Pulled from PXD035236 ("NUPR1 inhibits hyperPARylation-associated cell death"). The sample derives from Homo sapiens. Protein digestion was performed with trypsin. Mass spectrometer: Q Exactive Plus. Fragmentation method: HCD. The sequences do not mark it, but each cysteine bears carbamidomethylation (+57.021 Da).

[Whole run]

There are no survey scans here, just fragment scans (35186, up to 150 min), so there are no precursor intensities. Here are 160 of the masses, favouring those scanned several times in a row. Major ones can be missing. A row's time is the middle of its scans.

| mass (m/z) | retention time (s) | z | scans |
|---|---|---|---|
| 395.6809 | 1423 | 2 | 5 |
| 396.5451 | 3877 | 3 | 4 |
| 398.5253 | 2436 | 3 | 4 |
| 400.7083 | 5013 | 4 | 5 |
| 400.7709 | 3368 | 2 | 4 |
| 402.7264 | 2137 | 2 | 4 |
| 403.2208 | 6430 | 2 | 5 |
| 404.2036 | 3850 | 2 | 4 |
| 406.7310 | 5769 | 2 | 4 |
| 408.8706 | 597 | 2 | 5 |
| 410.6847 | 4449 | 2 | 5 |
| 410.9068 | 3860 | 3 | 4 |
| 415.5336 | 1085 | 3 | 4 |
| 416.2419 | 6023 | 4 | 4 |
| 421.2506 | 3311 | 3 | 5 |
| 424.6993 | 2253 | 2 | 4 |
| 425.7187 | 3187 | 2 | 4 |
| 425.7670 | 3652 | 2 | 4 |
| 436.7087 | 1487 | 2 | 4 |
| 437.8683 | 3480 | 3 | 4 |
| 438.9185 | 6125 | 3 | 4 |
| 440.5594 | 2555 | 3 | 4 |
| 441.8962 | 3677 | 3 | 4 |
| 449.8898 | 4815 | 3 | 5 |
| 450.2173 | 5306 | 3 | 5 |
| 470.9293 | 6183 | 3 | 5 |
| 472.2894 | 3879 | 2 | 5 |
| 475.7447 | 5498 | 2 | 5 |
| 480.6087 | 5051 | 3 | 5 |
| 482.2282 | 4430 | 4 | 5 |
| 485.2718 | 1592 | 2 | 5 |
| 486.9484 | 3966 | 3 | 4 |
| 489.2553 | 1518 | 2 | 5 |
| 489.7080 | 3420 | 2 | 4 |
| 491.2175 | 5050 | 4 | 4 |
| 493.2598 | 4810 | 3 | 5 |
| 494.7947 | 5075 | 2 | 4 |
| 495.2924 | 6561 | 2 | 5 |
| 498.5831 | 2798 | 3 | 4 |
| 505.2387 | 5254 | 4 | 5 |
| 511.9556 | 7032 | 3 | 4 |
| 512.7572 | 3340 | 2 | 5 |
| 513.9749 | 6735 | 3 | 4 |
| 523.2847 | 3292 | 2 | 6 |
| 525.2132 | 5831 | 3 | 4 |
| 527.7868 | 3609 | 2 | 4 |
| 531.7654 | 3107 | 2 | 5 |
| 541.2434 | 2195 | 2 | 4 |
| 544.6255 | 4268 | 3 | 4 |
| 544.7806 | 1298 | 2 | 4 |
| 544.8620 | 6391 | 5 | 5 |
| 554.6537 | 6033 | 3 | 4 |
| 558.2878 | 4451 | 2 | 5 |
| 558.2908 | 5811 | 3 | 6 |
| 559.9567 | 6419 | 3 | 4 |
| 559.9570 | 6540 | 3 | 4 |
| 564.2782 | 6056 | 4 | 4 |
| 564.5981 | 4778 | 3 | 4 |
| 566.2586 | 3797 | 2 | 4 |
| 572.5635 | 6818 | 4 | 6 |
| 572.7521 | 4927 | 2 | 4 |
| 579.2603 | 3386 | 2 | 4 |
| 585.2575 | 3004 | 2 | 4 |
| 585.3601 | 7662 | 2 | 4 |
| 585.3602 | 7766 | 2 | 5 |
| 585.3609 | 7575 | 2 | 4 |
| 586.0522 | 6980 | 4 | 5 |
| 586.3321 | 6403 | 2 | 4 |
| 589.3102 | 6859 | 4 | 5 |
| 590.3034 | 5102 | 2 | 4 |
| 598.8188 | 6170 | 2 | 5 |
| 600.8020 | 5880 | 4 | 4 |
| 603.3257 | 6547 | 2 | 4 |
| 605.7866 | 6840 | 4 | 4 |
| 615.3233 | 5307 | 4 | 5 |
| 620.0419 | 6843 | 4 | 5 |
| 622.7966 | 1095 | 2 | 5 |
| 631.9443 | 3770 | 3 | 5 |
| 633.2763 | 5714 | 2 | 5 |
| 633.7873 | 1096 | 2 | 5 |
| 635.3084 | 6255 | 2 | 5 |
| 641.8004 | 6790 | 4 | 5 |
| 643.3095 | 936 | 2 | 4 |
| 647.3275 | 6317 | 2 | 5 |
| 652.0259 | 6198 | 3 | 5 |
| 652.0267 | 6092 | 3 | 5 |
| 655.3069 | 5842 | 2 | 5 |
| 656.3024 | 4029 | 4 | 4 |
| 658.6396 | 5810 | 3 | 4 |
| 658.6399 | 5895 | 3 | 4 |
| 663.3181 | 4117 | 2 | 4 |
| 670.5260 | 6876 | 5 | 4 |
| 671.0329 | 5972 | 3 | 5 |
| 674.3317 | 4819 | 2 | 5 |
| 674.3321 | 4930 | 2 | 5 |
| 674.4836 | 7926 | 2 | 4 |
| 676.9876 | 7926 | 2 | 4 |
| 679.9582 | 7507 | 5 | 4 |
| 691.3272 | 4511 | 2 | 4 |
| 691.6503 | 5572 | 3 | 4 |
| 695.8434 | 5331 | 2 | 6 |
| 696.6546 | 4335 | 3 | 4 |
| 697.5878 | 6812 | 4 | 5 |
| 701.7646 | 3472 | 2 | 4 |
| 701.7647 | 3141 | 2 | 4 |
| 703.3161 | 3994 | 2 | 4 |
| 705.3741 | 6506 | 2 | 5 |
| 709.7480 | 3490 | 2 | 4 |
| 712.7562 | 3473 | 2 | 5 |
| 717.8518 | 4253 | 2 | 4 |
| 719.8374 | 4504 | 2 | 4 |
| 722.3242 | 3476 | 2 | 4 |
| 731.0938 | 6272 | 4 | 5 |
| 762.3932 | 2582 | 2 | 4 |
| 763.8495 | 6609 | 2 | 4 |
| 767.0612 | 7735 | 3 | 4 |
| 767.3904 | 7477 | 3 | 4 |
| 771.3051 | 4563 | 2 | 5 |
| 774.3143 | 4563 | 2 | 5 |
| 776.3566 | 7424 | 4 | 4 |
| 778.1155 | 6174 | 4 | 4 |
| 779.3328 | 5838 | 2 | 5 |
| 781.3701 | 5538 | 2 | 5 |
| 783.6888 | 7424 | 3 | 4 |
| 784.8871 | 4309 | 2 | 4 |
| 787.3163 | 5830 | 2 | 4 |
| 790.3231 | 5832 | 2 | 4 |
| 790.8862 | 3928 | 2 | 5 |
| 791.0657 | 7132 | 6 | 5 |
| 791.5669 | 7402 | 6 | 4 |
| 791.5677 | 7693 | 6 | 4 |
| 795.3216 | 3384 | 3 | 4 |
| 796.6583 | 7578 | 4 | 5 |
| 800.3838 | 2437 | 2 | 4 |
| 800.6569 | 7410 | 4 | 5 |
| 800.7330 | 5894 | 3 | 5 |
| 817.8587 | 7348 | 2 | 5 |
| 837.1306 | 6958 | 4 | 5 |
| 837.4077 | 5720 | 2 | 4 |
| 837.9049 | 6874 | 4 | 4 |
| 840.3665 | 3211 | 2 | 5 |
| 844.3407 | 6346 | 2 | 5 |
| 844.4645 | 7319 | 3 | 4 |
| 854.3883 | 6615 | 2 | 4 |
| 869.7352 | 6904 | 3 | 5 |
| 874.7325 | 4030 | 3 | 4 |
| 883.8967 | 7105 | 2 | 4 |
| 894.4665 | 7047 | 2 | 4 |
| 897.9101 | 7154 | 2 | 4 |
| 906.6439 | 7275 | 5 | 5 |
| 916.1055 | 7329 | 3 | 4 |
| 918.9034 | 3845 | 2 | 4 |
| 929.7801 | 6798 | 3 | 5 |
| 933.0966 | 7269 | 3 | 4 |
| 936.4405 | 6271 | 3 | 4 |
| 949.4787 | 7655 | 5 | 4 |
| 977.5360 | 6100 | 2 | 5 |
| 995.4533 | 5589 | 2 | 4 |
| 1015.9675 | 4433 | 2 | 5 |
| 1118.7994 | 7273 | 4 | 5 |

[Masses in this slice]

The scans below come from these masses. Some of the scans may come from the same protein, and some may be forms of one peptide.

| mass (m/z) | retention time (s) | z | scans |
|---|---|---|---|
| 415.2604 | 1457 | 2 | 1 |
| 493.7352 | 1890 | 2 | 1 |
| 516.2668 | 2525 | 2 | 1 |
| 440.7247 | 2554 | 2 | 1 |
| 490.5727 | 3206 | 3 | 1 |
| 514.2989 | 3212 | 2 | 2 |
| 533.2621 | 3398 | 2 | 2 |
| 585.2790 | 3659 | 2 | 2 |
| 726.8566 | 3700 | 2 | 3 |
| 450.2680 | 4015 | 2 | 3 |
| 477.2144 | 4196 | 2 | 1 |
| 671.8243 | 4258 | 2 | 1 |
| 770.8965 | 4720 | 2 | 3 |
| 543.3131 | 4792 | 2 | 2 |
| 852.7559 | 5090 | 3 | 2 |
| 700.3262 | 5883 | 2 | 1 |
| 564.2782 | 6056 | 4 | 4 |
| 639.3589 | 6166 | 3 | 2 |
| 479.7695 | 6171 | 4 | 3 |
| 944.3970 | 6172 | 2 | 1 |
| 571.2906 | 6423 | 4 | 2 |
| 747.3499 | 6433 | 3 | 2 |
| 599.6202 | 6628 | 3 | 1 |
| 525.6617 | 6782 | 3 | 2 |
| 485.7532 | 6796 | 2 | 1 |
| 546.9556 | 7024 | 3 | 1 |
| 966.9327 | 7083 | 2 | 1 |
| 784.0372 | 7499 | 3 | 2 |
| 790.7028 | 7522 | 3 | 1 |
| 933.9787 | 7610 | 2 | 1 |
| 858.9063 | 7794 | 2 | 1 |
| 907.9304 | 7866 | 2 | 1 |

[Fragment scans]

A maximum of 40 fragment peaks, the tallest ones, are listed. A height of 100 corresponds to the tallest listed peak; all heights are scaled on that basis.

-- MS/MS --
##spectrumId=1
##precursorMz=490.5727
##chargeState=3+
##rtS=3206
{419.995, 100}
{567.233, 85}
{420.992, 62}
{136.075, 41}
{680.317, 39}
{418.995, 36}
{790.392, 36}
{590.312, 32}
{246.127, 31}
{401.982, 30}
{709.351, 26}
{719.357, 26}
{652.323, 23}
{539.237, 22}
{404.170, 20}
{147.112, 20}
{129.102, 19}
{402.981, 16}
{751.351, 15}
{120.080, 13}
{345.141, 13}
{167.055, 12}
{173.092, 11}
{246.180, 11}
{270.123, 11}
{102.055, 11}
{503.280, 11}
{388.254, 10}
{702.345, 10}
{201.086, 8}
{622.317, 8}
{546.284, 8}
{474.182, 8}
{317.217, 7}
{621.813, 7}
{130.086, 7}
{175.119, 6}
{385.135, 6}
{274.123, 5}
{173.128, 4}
Possible peptides:
* RCSYIAESDAAVK, probability 0.99
From: Amyloid protein-binding protein 2 (APPBP2, Q92624)
Fragment ions: 567.233 = b(4); 136.075 = imm(Y); 680.317 = b(5); 790.392 = y(8); 590.312 = y(6); 719.357 = y(7); 652.323 = a(5); 539.237 = a(4); 404.170 = b(3); 147.112 = y(1); 129.102 = y(1)-H2O; 751.351 = b(6); 345.141 = internal-SDAA; 173.092 = internal-AE-CO; 246.180 = y(2); 102.055 = imm(E); 503.280 = y(5); 388.254 = y(4); 201.086 = internal-AE; 317.217 = y(3); 130.086 = y(1)-NH3

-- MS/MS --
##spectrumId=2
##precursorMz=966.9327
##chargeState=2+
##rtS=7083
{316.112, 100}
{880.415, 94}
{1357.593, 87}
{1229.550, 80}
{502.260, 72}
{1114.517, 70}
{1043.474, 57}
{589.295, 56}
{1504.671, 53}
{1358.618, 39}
Possible peptides:
* AEDLFQDAYYQSPETR, probability 0.99
From: Probable bifunctional dTTP/UTP pyrophosphatase/methyltransferase protein (ASMTL, O95671)
Fragment ions: 316.112 = b(3); 880.415 = y(7); 1357.593 = y(11); 1229.550 = y(10); 502.260 = y(4); 1114.517 = y(9); 1043.474 = y(8); 589.295 = y(5); 1504.671 = y(12)

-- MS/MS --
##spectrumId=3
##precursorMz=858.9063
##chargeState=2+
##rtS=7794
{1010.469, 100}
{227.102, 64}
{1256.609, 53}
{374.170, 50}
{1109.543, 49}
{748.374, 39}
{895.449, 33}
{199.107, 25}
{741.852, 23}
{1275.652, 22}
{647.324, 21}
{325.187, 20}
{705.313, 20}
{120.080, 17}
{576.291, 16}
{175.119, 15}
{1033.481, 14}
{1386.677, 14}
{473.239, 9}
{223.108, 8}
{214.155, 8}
Possible peptides:
* FSPEFVDFTAQCLR, probability 0.99
From: Dual specificity mitogen-activated protein kinase kinase 3 (MAP2K3, P46734)
Fragment ions: 1010.469 = y(8); 227.102 = internal-PE; 1256.609 = y(10); 374.170 = internal-PEF; 1109.543 = y(9); 748.374 = y(6); 895.449 = y(7); 199.107 = internal-PE-CO; 741.852 = y(12) 2+; 647.324 = y(5); 120.080 = imm(F); 576.291 = y(4); 175.119 = y(1); 473.239 = internal-PEFV

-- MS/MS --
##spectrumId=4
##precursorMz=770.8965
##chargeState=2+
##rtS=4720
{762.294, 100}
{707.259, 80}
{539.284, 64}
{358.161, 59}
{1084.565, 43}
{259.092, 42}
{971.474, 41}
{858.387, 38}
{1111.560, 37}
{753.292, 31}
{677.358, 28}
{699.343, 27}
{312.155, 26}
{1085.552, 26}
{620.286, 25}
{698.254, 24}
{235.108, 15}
Possible peptides:
* EEVVLLTHGDSVDK, probability 0.90
From: GMP synthase [glutamine-hydrolyzing] (GMPS, P49915)
Fragment ions: 358.161 = b(3); 1084.565 = y(10); 259.092 = b(2); 971.474 = y(9); 858.387 = y(8); 620.286 = y(6)

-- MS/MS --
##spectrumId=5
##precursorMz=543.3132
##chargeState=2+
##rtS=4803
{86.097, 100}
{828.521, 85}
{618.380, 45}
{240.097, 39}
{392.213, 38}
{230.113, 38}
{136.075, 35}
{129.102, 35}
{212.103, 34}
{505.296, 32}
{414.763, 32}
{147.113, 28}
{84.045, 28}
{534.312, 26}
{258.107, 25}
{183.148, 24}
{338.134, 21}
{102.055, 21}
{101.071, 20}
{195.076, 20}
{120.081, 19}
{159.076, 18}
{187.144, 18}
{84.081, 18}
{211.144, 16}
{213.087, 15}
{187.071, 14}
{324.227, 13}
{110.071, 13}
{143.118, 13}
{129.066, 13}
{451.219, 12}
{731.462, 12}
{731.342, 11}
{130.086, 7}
Possible peptides:
* QEPLLIGSTK, probability 0.99
From: Fatty acid synthase (FASN, P49327)
Fragment ions: 86.097 = imm(L/I); 828.521 = y(8); 618.380 = y(6); 240.097 = b(2)-H2O; 392.213 = y(4); 230.113 = a(2); 129.102 = y(1)-H2O; 505.296 = y(5); 414.763 = y(8) 2+; 147.113 = y(1); 84.045 = imm(E-H2O); 534.312 = precursor-H2O 2+; 258.107 = b(2); 183.148 = internal-PL-CO; 338.134 = b(3)-NH3; 102.055 = imm(E); 101.071 = a(1); 84.081 = imm(K-NH3); 211.144 = internal-PL; 324.227 = internal-PLL; 451.219 = b(4)-NH3; 731.462 = y(7); 130.086 = y(1)-NH3

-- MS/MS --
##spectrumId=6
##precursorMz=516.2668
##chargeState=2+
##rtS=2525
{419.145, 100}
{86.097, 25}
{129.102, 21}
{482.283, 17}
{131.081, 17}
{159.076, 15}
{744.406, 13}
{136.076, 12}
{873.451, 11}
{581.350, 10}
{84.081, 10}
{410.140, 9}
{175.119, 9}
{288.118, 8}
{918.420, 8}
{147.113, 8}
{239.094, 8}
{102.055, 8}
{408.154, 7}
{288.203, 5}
Possible peptides:
* SAEYVGHLR, probability 0.99
From: Protein deacetylase HDAC6 (HDAC6, Q9UBN7)
Fragment ions: 86.097 = imm(L/I); 482.283 = y(4); 131.081 = a(2); 159.076 = b(2); 744.406 = y(6); 136.076 = imm(Y); 873.451 = y(7); 581.350 = y(5); 175.119 = y(1); 288.118 = b(3); 102.055 = imm(E); 288.203 = y(2)

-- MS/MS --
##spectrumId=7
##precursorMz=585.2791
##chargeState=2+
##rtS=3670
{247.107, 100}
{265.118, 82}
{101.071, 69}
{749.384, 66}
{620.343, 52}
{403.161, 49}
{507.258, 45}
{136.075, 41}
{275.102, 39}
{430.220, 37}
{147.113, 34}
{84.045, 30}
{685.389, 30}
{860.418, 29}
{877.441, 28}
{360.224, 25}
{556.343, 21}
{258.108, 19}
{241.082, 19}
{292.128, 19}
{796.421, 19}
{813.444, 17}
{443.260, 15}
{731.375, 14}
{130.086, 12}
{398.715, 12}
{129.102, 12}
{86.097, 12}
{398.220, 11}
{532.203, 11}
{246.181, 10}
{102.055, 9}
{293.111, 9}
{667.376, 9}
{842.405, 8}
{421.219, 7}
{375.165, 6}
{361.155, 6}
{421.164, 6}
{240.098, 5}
Possible peptides:
* EYQELM[Oxidation]NVK, probability 0.99
From: Keratin, type II cytoskeletal 8 (KRT8, P05787) (or a close relative)
Fragment ions: 265.118 = a(2); 101.071 = imm(Q); 749.384 = y(6); 620.343 = y(5); 403.161 = b(3)-H2O; 507.258 = y(4); 136.075 = imm(Y); 275.102 = b(2)-H2O; 430.220 = y(7)-H2O 2+; 147.113 = y(1); 84.045 = imm(E-H2O); 685.389 = y(6)-CH4SO; 860.418 = y(7)-NH3; 877.441 = y(7); 360.224 = y(3); 556.343 = y(5)-CH4SO; 258.108 = internal-QE; 292.128 = internal-YQ; 813.444 = y(7)-CH4SO; 443.260 = y(4)-CH4SO; 731.375 = y(6)-H2O; 130.086 = y(1)-NH3; 129.102 = y(1)-H2O; 86.097 = imm(L/I); 532.203 = b(4)-H2O; 246.181 = y(2); 102.055 = a(1); 293.111 = b(2); 375.165 = internal-LM[Oxidation]N; 361.155 = internal-M[Oxidation]NV; 240.098 = internal-QE-H2O

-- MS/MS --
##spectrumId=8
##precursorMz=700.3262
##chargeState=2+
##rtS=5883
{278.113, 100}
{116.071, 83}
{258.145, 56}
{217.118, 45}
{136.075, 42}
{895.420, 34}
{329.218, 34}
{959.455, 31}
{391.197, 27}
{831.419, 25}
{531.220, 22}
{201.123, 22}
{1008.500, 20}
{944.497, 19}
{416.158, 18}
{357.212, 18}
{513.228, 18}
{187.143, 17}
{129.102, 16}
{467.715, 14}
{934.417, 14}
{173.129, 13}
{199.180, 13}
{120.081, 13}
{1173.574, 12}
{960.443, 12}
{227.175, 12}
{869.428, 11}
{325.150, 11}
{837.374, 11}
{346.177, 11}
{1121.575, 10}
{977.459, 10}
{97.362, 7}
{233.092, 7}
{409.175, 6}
Possible peptides:
* SLGVPAGEASPGCTP, probability 0.90
From: Copine-7 (CPNE7, Q9UBL6)
Fragment ions: 116.071 = y(1); 258.145 = b(3); 217.118 = y(2); 329.218 = a(4); 531.220 = y(5); 201.123 = b(2); 416.158 = y(4)-H2O; 357.212 = b(4); 513.228 = internal-PAGEAS; 173.129 = a(2); 869.428 = b(10)

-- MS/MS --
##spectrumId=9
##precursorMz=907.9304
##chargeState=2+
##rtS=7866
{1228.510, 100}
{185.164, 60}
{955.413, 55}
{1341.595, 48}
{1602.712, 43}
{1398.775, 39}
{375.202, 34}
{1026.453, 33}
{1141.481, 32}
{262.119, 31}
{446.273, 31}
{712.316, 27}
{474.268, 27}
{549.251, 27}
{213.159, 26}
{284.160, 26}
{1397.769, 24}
Possible peptides:
* VLGGFLSDAGWYSDAEK, probability 0.99
From: Amyloid protein-binding protein 2 (APPBP2, Q92624)
Fragment ions: 1228.510 = y(11); 185.164 = a(2); 955.413 = y(8); 1341.595 = y(12); 1602.712 = y(15); 375.202 = internal-LGGF; 1026.453 = y(9); 1141.481 = y(10); 262.119 = internal-GGF; 446.273 = a(5); 712.316 = y(6); 474.268 = b(5); 549.251 = y(5); 213.159 = b(2)

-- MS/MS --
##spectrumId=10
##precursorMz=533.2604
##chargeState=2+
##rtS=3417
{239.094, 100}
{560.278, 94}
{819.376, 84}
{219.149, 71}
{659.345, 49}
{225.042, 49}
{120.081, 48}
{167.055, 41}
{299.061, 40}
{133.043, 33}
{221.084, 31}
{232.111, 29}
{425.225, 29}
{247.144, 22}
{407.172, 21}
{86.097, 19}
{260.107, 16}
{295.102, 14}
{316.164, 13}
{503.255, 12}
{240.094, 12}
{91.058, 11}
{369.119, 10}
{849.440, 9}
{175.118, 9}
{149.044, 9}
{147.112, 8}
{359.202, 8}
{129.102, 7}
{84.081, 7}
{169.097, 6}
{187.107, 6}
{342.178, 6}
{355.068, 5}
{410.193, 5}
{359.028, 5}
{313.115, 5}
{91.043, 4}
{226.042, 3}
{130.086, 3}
Possible peptides:
* FVCVGGSPSR, probability 0.99
From: Uridine phosphorylase 1 (UPP1, Q16831)
Fragment ions: 560.278 = y(6); 819.376 = y(8); 219.149 = a(2); 659.345 = y(7); 120.081 = imm(F); 133.043 = imm(C(cam)); 232.111 = internal-VC-CO; 247.144 = b(2); 407.172 = b(3); 260.107 = internal-VC; 503.255 = y(5); 175.118 = y(1); 359.202 = y(3); 342.178 = y(3)-NH3; 410.193 = y(8) 2+

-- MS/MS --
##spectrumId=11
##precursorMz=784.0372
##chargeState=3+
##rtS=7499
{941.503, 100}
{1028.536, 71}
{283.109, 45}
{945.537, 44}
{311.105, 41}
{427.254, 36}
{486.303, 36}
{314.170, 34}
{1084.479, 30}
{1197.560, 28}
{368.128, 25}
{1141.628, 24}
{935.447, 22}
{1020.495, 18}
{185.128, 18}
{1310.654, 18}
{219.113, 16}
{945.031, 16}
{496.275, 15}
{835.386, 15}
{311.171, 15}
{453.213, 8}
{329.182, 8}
Possible peptides:
* M[Oxidation]YGISLCQAILDETKGDYEK, probability 0.90
From: Annexin A1 (ANXA1, P04083)
Fragment ions: 283.109 = a(2); 311.105 = b(2); 1084.479 = y(9); 1197.560 = y(10); 368.128 = b(3); 935.447 = y(16) 2+; 1020.495 = y(18) 2+; 1310.654 = y(11); 835.386 = y(14) 2+

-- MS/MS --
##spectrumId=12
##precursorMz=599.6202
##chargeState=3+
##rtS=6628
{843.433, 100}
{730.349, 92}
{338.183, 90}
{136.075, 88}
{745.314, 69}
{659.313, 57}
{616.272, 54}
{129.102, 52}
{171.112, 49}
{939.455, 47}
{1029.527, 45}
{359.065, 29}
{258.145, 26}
Possible peptides:
* KLFGEGYSGLEYDYR, probability 0.90
From: Amyloid protein-binding protein 2 (APPBP2, Q92624)
Fragment ions: 730.349 = b(13) 2+; 338.183 = y(2); 136.075 = imm(Y); 745.314 = y(5); 616.272 = y(4); 171.112 = internal-GL; 939.455 = b(9); 258.145 = internal-SGL

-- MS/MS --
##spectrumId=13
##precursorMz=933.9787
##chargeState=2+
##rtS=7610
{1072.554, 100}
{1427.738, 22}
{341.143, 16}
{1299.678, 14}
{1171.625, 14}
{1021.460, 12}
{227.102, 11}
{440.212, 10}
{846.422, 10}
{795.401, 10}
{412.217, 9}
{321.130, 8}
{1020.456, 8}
Possible peptides:
* GGPEVQQVPAGERPLWF, probability 0.90
From: Fatty acid synthase (FASN, P49327)
Fragment ions: 1072.554 = y(9); 1427.738 = y(12); 341.143 = b(4); 1299.678 = y(11); 1171.625 = y(10); 227.102 = internal-PE; 440.212 = b(5); 795.401 = b(8); 412.217 = a(5)

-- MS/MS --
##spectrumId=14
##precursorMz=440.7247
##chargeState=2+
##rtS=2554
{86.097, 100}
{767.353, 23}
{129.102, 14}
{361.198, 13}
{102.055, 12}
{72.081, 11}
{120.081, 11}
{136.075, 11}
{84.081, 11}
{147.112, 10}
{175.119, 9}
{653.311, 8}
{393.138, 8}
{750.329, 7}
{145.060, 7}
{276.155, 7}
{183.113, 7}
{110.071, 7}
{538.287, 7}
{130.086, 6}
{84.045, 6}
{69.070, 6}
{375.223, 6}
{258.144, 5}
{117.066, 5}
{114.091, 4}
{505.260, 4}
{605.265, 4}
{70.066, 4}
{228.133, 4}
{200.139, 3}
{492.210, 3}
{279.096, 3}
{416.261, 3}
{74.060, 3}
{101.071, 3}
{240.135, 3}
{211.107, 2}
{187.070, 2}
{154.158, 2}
Possible peptides:
* INDYVEK, probability 0.99
From: Alpha-1-antiproteinase (SERPINA1, P34955, Bos taurus), a common contaminant
Fragment ions: 86.097 = imm(L/I); 767.353 = y(6); 129.102 = y(1)-H2O; 102.055 = imm(E); 72.081 = imm(V); 136.075 = imm(Y); 84.081 = imm(K-NH3); 147.112 = y(1); 653.311 = y(5); 393.138 = internal-NDY; 750.329 = y(6)-NH3; 276.155 = y(2); 538.287 = y(4); 130.086 = y(1)-NH3; 84.045 = imm(E-H2O); 375.223 = y(3); 258.144 = y(2)-H2O; 228.133 = b(2); 200.139 = a(2); 492.210 = internal-NDYV; 279.096 = internal-DY; 211.107 = b(2)-NH3

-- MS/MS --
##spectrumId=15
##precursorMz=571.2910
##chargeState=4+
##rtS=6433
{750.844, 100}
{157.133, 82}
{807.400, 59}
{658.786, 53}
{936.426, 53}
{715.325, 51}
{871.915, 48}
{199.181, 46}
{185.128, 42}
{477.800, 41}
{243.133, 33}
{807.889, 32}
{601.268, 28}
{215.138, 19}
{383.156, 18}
Possible peptides:
* ALILEEIAIDCHNKETEQR, probability 0.90
From: Amyloid protein-binding protein 2 (APPBP2, Q92624)
Fragment ions: 750.844 = y(12) 2+; 157.133 = a(2); 807.400 = y(13) 2+; 658.786 = y(10) 2+; 936.426 = y(15) 2+; 715.325 = y(11) 2+; 871.915 = y(14) 2+; 185.128 = b(2); 243.133 = internal-LE; 601.268 = y(9) 2+; 215.138 = internal-LE-CO

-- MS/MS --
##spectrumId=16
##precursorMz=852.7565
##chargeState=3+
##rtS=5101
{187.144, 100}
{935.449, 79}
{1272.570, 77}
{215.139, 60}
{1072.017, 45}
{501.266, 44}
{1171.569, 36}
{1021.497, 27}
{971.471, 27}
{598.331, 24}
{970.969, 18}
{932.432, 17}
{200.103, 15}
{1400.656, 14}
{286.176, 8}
Possible peptides:
* TIAQTTAPVSWKPQDSSEQPQEK, probability 0.90
From: Supervillin (SVIL, O95425)
Fragment ions: 187.144 = a(2); 935.449 = y(16) 2+; 1272.570 = y(11); 215.139 = b(2); 1072.017 = y(19) 2+; 501.266 = y(4); 1171.569 = y(21) 2+; 1021.497 = y(18) 2+; 971.471 = y(17) 2+ iso1; 598.331 = internal-PVSWK; 970.969 = y(17) 2+; 932.432 = y(8); 200.103 = internal-AQ; 1400.656 = y(12); 286.176 = b(3)

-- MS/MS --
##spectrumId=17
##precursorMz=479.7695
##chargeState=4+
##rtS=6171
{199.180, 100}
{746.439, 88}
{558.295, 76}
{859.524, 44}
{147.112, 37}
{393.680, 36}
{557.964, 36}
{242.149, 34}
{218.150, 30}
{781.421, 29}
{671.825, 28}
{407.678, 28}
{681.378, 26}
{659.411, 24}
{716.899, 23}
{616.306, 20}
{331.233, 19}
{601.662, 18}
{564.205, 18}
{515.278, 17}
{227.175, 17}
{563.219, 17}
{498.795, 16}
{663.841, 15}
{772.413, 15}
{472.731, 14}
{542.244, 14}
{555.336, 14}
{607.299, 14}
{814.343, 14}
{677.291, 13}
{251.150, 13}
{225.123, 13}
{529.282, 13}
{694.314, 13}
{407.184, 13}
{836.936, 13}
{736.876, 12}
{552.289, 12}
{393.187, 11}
Possible peptides:
* LLQEAHDLHLSSLQLAK, probability 0.99
From: Amyloid protein-binding protein 2 (APPBP2, Q92624)
Fragment ions: 199.180 = a(2); 746.439 = y(7); 859.524 = y(8); 147.112 = y(1); 242.149 = internal-LQ; 218.150 = y(2); 781.421 = y(14) 2+; 681.378 = y(12) 2+; 659.411 = y(6); 716.899 = y(13) 2+; 331.233 = y(3); 601.662 = y(16) 3+; 227.175 = b(2); 498.795 = y(9) 2+; 663.841 = b(12)-H2O 2+; 772.413 = y(14)-H2O 2+; 555.336 = y(10) 2+; 251.150 = internal-LH; 836.936 = y(15)-NH3 2+

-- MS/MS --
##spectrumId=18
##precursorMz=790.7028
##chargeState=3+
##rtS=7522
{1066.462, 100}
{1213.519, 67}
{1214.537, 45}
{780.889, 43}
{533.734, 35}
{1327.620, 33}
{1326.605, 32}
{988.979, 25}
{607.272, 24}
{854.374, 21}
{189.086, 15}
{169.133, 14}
Possible peptides:
* TSGNVEDDLIIFPDDCEFKR, probability 0.90
From: Proteasomal ubiquitin receptor ADRM1 (ADRM1, Q16186)
Fragment ions: 1066.462 = y(8); 1213.519 = y(9); 533.734 = y(8) 2+; 1326.605 = y(10); 607.272 = y(9) 2+; 854.374 = y(6); 189.086 = b(2)

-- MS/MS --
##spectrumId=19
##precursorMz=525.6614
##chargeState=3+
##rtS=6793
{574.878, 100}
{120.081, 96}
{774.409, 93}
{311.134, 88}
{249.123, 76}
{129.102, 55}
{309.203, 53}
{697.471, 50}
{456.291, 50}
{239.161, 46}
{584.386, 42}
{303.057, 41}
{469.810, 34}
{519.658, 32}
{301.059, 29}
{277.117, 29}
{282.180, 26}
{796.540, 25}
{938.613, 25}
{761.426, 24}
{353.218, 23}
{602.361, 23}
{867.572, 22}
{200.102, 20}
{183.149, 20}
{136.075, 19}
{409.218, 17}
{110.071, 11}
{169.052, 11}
Possible peptides:
* QAQVPLAAVIKPLAR, probability 0.99
From: Protein transport protein Sec24C (SEC24C, P53992)
Fragment ions: 574.878 = y(11) 2+; 311.134 = b(3)-NH3; 697.471 = y(6); 456.291 = y(4); 584.386 = y(5); 469.810 = y(9) 2+; 519.658 = precursor-H2O 3+; 282.180 = internal-PLA; 796.540 = y(7); 938.613 = y(9); 761.426 = b(8)-H2O; 353.218 = internal-PLAA; 867.572 = y(8); 200.102 = b(2); 409.218 = b(4)-H2O

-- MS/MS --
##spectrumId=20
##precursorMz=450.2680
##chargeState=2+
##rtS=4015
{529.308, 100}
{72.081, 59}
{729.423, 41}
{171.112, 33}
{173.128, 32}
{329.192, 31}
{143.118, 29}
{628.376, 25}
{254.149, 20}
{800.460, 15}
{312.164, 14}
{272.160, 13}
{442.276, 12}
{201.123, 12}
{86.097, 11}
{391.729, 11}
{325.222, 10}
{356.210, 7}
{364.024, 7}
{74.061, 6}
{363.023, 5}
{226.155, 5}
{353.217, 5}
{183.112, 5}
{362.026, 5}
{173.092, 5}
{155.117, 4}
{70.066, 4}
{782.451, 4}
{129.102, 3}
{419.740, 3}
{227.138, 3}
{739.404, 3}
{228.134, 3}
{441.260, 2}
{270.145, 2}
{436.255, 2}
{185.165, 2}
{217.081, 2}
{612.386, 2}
Possible peptides: unknown

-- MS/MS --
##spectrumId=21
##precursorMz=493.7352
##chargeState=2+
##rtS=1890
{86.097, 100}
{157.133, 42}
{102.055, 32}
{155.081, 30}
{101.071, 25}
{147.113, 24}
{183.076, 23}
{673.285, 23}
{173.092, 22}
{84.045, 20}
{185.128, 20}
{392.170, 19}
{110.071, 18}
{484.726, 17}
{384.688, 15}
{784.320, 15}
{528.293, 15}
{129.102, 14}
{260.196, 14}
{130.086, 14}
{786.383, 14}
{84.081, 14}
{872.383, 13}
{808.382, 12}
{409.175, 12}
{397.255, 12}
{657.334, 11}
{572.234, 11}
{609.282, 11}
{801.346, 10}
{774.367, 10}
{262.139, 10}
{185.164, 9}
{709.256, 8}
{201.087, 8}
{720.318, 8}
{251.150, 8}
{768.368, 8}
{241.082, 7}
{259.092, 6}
Possible peptides:
* EAEEMHIK, probability 0.99
From: Amyloid protein-binding protein 2 (APPBP2, Q92624)
Fragment ions: 86.097 = imm(L/I); 102.055 = a(1); 147.113 = y(1); 183.076 = b(2)-H2O; 173.092 = a(2); 84.045 = imm(E-H2O); 110.071 = imm(H); 484.726 = precursor-H2O 2+; 384.688 = y(6)-H2O 2+; 528.293 = y(4); 129.102 = y(1)-H2O; 260.196 = y(2); 130.086 = y(1)-NH3; 786.383 = y(6); 84.081 = imm(K-NH3); 397.255 = y(3); 657.334 = y(5); 709.256 = b(6)-H2O; 201.087 = b(2); 251.150 = internal-HI; 768.368 = y(6)-H2O; 241.082 = internal-EE-H2O; 259.092 = internal-EE

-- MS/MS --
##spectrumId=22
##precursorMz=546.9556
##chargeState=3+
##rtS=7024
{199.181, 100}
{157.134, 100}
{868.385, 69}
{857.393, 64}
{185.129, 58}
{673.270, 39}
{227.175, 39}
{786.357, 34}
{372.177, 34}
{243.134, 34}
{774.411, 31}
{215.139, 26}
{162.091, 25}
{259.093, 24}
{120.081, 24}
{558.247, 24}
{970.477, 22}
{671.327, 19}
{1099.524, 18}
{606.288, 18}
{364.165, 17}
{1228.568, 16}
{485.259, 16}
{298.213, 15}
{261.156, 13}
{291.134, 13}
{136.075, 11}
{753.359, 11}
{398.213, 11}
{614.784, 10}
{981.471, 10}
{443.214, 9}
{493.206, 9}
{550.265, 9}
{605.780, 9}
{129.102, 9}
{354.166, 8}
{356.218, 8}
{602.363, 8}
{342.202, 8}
Against scan 15, the neutral mass is about 643.29 Da lighter. Shared peaks include that scan's b(2). Shifted by that mass, divided by the ion's charge: that scan's y(14) 2+ to 550.265 (y(9) 2+ here), y(15) 2+ to 614.784 (y(10) 2+ here).
Possible peptides:
* ALILEEIAIDCHNK, probability 0.99
From: Amyloid protein-binding protein 2 (APPBP2, Q92624)
Fragment ions: 199.181 = internal-LI-CO; 157.134 = a(2); 857.393 = y(7); 185.129 = b(2); 673.270 = y(5); 227.175 = internal-LI; 786.357 = y(6); 372.177 = internal-LEE; 243.134 = internal-LE; 215.139 = internal-LE-CO; 259.093 = internal-EE; 558.247 = y(4); 970.477 = y(8); 671.327 = y(11) 2+; 1099.524 = y(9); 1228.568 = y(10); 485.259 = internal-ILEE; 298.213 = b(3); 261.156 = y(2); 398.213 = y(3); 614.784 = y(10) 2+; 443.214 = internal-EEIA; 550.265 = y(9) 2+; 605.780 = y(10)-H2O 2+; 129.102 = y(1)-H2O; 354.166 = internal-LEE-H2O; 356.218 = internal-ILE

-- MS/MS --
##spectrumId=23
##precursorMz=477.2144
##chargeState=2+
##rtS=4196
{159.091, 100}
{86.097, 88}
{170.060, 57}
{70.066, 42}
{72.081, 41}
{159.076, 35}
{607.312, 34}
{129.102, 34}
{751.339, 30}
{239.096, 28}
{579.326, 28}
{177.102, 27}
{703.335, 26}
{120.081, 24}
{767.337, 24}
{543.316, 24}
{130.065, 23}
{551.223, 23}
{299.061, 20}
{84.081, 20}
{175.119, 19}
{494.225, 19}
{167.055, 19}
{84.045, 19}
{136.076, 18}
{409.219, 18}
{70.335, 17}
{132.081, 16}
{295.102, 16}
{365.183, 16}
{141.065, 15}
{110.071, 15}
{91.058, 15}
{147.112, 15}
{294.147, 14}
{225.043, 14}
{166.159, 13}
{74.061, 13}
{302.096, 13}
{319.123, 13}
Possible peptides:
* WCIEAM[Oxidation]K, probability 0.99
From: Amyloid protein-binding protein 2 (APPBP2, Q92624)
Fragment ions: 159.091 = imm(W); 86.097 = imm(L/I); 607.312 = y(5); 129.102 = y(1)-H2O; 767.337 = y(6); 84.081 = imm(K-NH3); 494.225 = y(4); 84.045 = imm(E-H2O); 365.183 = y(3); 147.112 = y(1); 294.147 = y(2); 319.123 = a(2)

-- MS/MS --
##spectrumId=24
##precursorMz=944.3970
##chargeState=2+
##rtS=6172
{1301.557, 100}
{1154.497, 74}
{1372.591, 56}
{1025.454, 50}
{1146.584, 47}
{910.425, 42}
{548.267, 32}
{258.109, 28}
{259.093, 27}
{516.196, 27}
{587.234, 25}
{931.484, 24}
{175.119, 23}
Possible peptides:
* AADEEAFEDNSEEYIR, probability 0.90
From: Exportin-2 (CSE1L, P55060)
Fragment ions: 1301.557 = y(10); 1154.497 = y(9); 1372.591 = y(11); 1025.454 = y(8); 910.425 = y(7); 258.109 = b(3); 259.093 = internal-EE; 516.196 = b(5); 587.234 = b(6); 175.119 = y(1)

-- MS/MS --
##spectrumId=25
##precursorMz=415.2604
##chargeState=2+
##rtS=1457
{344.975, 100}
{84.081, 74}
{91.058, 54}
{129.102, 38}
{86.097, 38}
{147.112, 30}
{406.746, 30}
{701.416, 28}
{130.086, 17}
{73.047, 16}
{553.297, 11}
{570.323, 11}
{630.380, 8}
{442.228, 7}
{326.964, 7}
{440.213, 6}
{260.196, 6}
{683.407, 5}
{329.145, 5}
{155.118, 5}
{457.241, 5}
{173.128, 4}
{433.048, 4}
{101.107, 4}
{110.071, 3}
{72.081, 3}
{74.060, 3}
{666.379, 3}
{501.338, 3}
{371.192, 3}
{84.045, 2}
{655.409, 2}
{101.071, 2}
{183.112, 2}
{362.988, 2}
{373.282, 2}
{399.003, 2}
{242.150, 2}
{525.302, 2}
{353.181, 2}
Possible peptides:
* KAEQLIK, probability 0.99
From: Amyloid protein-binding protein 2 (APPBP2, Q92624)
Fragment ions: 84.081 = imm(K-NH3); 129.102 = y(1)-H2O; 86.097 = imm(L/I); 147.112 = y(1); 406.746 = precursor-NH3 2+; 701.416 = y(6); 130.086 = y(1)-NH3; 553.297 = b(5)-NH3; 570.323 = b(5); 630.380 = y(5); 442.228 = internal-AEQL; 440.213 = b(4)-NH3; 260.196 = y(2); 683.407 = b(6); 329.145 = internal-AEQ; 457.241 = b(4); 101.107 = a(1); 666.379 = b(6)-NH3; 501.338 = y(4); 371.192 = internal-EQL; 84.045 = imm(E-H2O); 655.409 = a(6); 101.071 = imm(Q); 183.112 = b(2)-NH3; 373.282 = y(3); 353.181 = internal-EQL-H2O

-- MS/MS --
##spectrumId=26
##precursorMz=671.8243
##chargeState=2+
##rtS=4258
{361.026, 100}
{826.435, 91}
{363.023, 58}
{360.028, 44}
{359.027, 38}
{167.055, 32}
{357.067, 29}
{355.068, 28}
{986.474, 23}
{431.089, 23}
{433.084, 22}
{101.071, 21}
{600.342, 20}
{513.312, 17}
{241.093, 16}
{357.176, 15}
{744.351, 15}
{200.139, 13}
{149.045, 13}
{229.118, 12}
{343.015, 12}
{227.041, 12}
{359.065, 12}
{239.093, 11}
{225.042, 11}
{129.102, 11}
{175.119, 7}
Possible peptides:
* LDQCPESPLQR, probability 0.99
From: Keratinocyte proline-rich protein (KPRP, Q5T749) (or a close relative), a common contaminant
Fragment ions: 826.435 = y(7); 986.474 = y(8); 101.071 = imm(Q); 600.342 = y(5); 513.312 = y(4); 357.176 = b(3); 229.118 = b(2); 175.119 = y(1)

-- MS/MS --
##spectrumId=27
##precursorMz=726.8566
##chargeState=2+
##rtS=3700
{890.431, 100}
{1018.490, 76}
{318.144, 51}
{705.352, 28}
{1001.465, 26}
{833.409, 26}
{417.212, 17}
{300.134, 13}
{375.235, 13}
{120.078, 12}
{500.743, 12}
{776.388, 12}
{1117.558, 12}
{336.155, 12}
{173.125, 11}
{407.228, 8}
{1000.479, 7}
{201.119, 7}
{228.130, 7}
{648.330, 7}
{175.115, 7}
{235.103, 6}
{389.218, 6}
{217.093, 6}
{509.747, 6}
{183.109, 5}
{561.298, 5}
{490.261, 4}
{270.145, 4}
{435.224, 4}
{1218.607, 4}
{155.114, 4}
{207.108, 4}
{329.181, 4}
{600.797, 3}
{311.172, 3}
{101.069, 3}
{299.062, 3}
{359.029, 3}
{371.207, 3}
Possible peptides:
* AELVQGQSAPVGM[Oxidation]K + a sodium ion in place of a proton (+21.982 Da) (site open), probability 0.40
From: Far upstream element-binding protein 3 (FUBP3, Q96I24), if the peptide is right
Fragment ions: 890.431 = y(9); 1018.490 = y(10); 318.144 = b(3)-H2O; 705.352 = y(7); 1001.465 = y(10)-NH3; 833.409 = y(8); 417.212 = y(8) 2+; 500.743 = y(10)-H2O 2+; 1117.558 = y(11); 336.155 = b(3); 1000.479 = y(10)-H2O; 509.747 = y(10) 2+; 435.224 = b(4); 101.069 = imm(Q)

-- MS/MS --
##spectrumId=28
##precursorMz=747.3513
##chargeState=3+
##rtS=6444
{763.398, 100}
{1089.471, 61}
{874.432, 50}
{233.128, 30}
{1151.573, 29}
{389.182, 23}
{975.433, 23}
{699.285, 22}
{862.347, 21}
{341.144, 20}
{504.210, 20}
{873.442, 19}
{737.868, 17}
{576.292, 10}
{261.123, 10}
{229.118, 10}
Possible peptides:
* NSCSLHYINPYQPNEYLK, probability 0.90
From: Copine-7 (CPNE7, Q9UBL6)
Fragment ions: 763.398 = y(6); 1089.471 = b(9); 874.432 = y(7)-NH3; 233.128 = internal-PY-CO; 1151.573 = y(9); 389.182 = internal-PYQ; 975.433 = b(8); 699.285 = b(6); 862.347 = b(7); 341.144 = b(6)-H2O 2+; 504.210 = internal-PNEY; 873.442 = y(7)-H2O; 576.292 = y(9) 2+; 261.123 = internal-PY

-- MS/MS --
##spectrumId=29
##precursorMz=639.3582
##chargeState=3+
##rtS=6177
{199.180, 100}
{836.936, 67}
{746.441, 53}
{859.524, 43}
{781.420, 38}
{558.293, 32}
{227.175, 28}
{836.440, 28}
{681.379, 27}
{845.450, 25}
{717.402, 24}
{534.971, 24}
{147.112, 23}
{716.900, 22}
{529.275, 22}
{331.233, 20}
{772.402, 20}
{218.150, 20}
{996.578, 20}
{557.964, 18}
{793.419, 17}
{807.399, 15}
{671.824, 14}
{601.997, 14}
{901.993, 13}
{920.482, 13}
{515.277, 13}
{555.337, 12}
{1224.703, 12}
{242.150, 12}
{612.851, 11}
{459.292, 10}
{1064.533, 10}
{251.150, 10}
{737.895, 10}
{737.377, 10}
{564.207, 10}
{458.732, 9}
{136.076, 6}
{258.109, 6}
Same neutral mass as scan 17, at another charge and at about the same time. Shared peaks include scan 17's y(2), y(3), y(7), y(8), y(10) 2+, y(12) 2+, y(13) 2+ and y(14) 2+.
Possible peptides:
* LLQEAHDLHLSSLQLAK, probability 0.99
From: Amyloid protein-binding protein 2 (APPBP2, Q92624)
Fragment ions: 199.180 = a(2); 836.936 = y(15)-NH3 2+; 746.441 = y(7); 859.524 = y(8); 781.420 = y(14) 2+; 227.175 = b(2); 836.440 = y(15)-H2O 2+; 681.379 = y(12) 2+; 845.450 = y(15) 2+; 717.402 = y(13) 2+ iso1; 147.112 = y(1); 716.900 = y(13) 2+; 529.275 = b(9) 2+; 331.233 = y(3); 218.150 = y(2); 996.578 = y(9); 793.419 = b(14) 2+; 807.399 = b(7); 901.993 = y(16) 2+; 920.482 = b(8); 555.337 = y(10) 2+; 1224.703 = y(11); 242.150 = internal-LQ; 612.851 = y(11) 2+; 459.292 = y(4); 251.150 = internal-LH; 258.109 = internal-QE

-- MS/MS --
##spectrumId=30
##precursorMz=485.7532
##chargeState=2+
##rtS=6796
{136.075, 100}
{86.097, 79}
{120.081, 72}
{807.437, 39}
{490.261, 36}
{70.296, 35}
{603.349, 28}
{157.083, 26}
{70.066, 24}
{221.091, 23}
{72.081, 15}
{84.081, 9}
Possible peptides:
* YGFIDLSR, probability 0.99
From: Dipeptidyl peptidase 9 (DPP9, Q86TI2)
Fragment ions: 136.075 = imm(Y); 86.097 = imm(L/I); 120.081 = imm(F); 807.437 = y(7); 490.261 = y(4); 603.349 = y(5); 221.091 = b(2)

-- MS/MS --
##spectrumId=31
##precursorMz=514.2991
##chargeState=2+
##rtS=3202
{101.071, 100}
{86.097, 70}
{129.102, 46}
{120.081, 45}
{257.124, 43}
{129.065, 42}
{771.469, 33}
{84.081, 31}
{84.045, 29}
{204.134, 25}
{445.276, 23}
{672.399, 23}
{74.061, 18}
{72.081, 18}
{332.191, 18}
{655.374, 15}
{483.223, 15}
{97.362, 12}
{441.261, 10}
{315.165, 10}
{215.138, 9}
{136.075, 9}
Possible peptides:
* GAQVQVLQGK, probability 0.99
From: Supervillin (SVIL, O95425)
Fragment ions: 101.071 = a(2); 86.097 = imm(L/I); 129.102 = y(1)-H2O; 257.124 = b(3); 129.065 = b(2); 771.469 = y(7); 84.081 = imm(K-NH3); 84.045 = imm(Q-NH3); 204.134 = y(2); 445.276 = y(4); 672.399 = y(6); 72.081 = imm(V); 332.191 = y(3); 655.374 = y(6)-NH3; 315.165 = y(3)-NH3

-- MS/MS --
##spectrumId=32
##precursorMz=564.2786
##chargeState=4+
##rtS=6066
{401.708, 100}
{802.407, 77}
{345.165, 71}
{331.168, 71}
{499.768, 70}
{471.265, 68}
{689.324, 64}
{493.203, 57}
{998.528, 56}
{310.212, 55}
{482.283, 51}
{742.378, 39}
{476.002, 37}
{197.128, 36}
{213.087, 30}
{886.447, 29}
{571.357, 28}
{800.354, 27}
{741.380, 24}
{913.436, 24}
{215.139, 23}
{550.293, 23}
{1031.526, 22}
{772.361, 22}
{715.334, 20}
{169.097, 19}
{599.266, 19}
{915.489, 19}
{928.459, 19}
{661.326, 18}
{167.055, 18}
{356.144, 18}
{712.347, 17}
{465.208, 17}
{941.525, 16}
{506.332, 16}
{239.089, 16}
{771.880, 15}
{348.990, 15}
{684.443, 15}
Possible peptides:
* PATEAELLTCHSAEYVGHLR, probability 0.90
From: Protein deacetylase HDAC6 (HDAC6, Q9UBN7)
Fragment ions: 482.283 = y(4); 1031.526 = y(9); 715.334 = y(12) 2+; 169.097 = b(2); 599.266 = b(6); 928.459 = y(16) 2+; 712.347 = b(7); 771.880 = y(13) 2+

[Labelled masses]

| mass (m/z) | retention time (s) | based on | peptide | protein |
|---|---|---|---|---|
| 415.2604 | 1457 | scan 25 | KAEQLIK | APPBP2 |
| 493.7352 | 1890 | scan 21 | EAEEMHIK | APPBP2 |
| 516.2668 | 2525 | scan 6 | SAEYVGHLR | HDAC6 |
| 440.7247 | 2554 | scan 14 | INDYVEK | SERPINA1 of Bos taurus, a contaminant |
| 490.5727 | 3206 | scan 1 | RCSYIAESDAAVK | APPBP2 |
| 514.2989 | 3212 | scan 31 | GAQVQVLQGK | SVIL |
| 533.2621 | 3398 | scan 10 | FVCVGGSPSR | UPP1 |
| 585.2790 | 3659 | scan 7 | EYQELM[Oxidation]NVK | KRT8 (or a close relative) |
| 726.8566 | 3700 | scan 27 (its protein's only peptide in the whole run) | AELVQGQSAPVGM[Oxidation]K and a sodium ion in place of a proton (+21.982 Da), position not fixed by the fragments (only a guess) | FUBP3, if the peptide is right (rests on one peptide) |
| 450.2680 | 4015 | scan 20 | no label | - |
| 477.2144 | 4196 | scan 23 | WCIEAM[Oxidation]K | APPBP2 |
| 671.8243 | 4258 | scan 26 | LDQCPESPLQR | KPRP (or a close relative), a contaminant |
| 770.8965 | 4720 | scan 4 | EEVVLLTHGDSVDK | GMPS |
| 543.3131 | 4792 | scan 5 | QEPLLIGSTK | FASN |
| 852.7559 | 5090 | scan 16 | TIAQTTAPVSWKPQDSSEQPQEK | SVIL |
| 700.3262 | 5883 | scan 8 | SLGVPAGEASPGCTP | CPNE7 |
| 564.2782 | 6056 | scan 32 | PATEAELLTCHSAEYVGHLR | HDAC6 |
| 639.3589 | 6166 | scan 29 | LLQEAHDLHLSSLQLAK | APPBP2 |
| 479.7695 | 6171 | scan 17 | LLQEAHDLHLSSLQLAK | APPBP2 |
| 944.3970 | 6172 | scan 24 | AADEEAFEDNSEEYIR | CSE1L |
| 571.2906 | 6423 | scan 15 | ALILEEIAIDCHNKETEQR | APPBP2 |
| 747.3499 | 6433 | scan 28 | NSCSLHYINPYQPNEYLK | CPNE7 |
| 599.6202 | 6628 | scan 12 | KLFGEGYSGLEYDYR | APPBP2 |
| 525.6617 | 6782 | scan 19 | QAQVPLAAVIKPLAR | SEC24C |
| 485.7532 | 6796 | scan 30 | YGFIDLSR | DPP9 |
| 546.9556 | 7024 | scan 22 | ALILEEIAIDCHNK | APPBP2 |
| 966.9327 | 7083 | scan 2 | AEDLFQDAYYQSPETR | ASMTL |
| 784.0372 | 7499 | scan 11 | M[Oxidation]YGISLCQAILDETKGDYEK | ANXA1 |
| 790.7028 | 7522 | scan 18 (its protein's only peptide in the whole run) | TSGNVEDDLIIFPDDCEFKR | ADRM1 (rests on one peptide) |
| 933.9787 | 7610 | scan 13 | GGPEVQQVPAGERPLWF | FASN |
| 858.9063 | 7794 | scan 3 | FSPEFVDFTAQCLR | MAP2K3 |
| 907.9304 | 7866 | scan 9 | VLGGFLSDAGWYSDAEK | APPBP2 |

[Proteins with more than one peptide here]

- Scans 1, 9, 12, 15, 17, 21, 22, 23, 25 and 29: 9 peptides of Amyloid protein-binding protein 2 (APPBP2, Q92624). These scans cover residues 104-116, 125-141, 228-234, 264-270, 383-418, 447-454 and 504-518 of its 585 residues.
- Scans 5 and 13: 2 peptides of Fatty acid synthase (FASN, P49327). These scans cover residues 317-326 and 478-494 of its 2511 residues.
- Scans 6 and 32: 2 peptides of Protein deacetylase HDAC6 (HDAC6, Q9UBN7). These scans cover residues 530-549 of its 1215 residues.
- Scans 8 and 28: 2 peptides of Copine-7 (CPNE7, Q9UBL6). These scans cover residues 398-415 and 619-633 of its 633 residues.
- Scans 16 and 31: 2 peptides of Supervillin (SVIL, O95425). These scans cover residues 1073-1095 and 1841-1850 of its 2214 residues.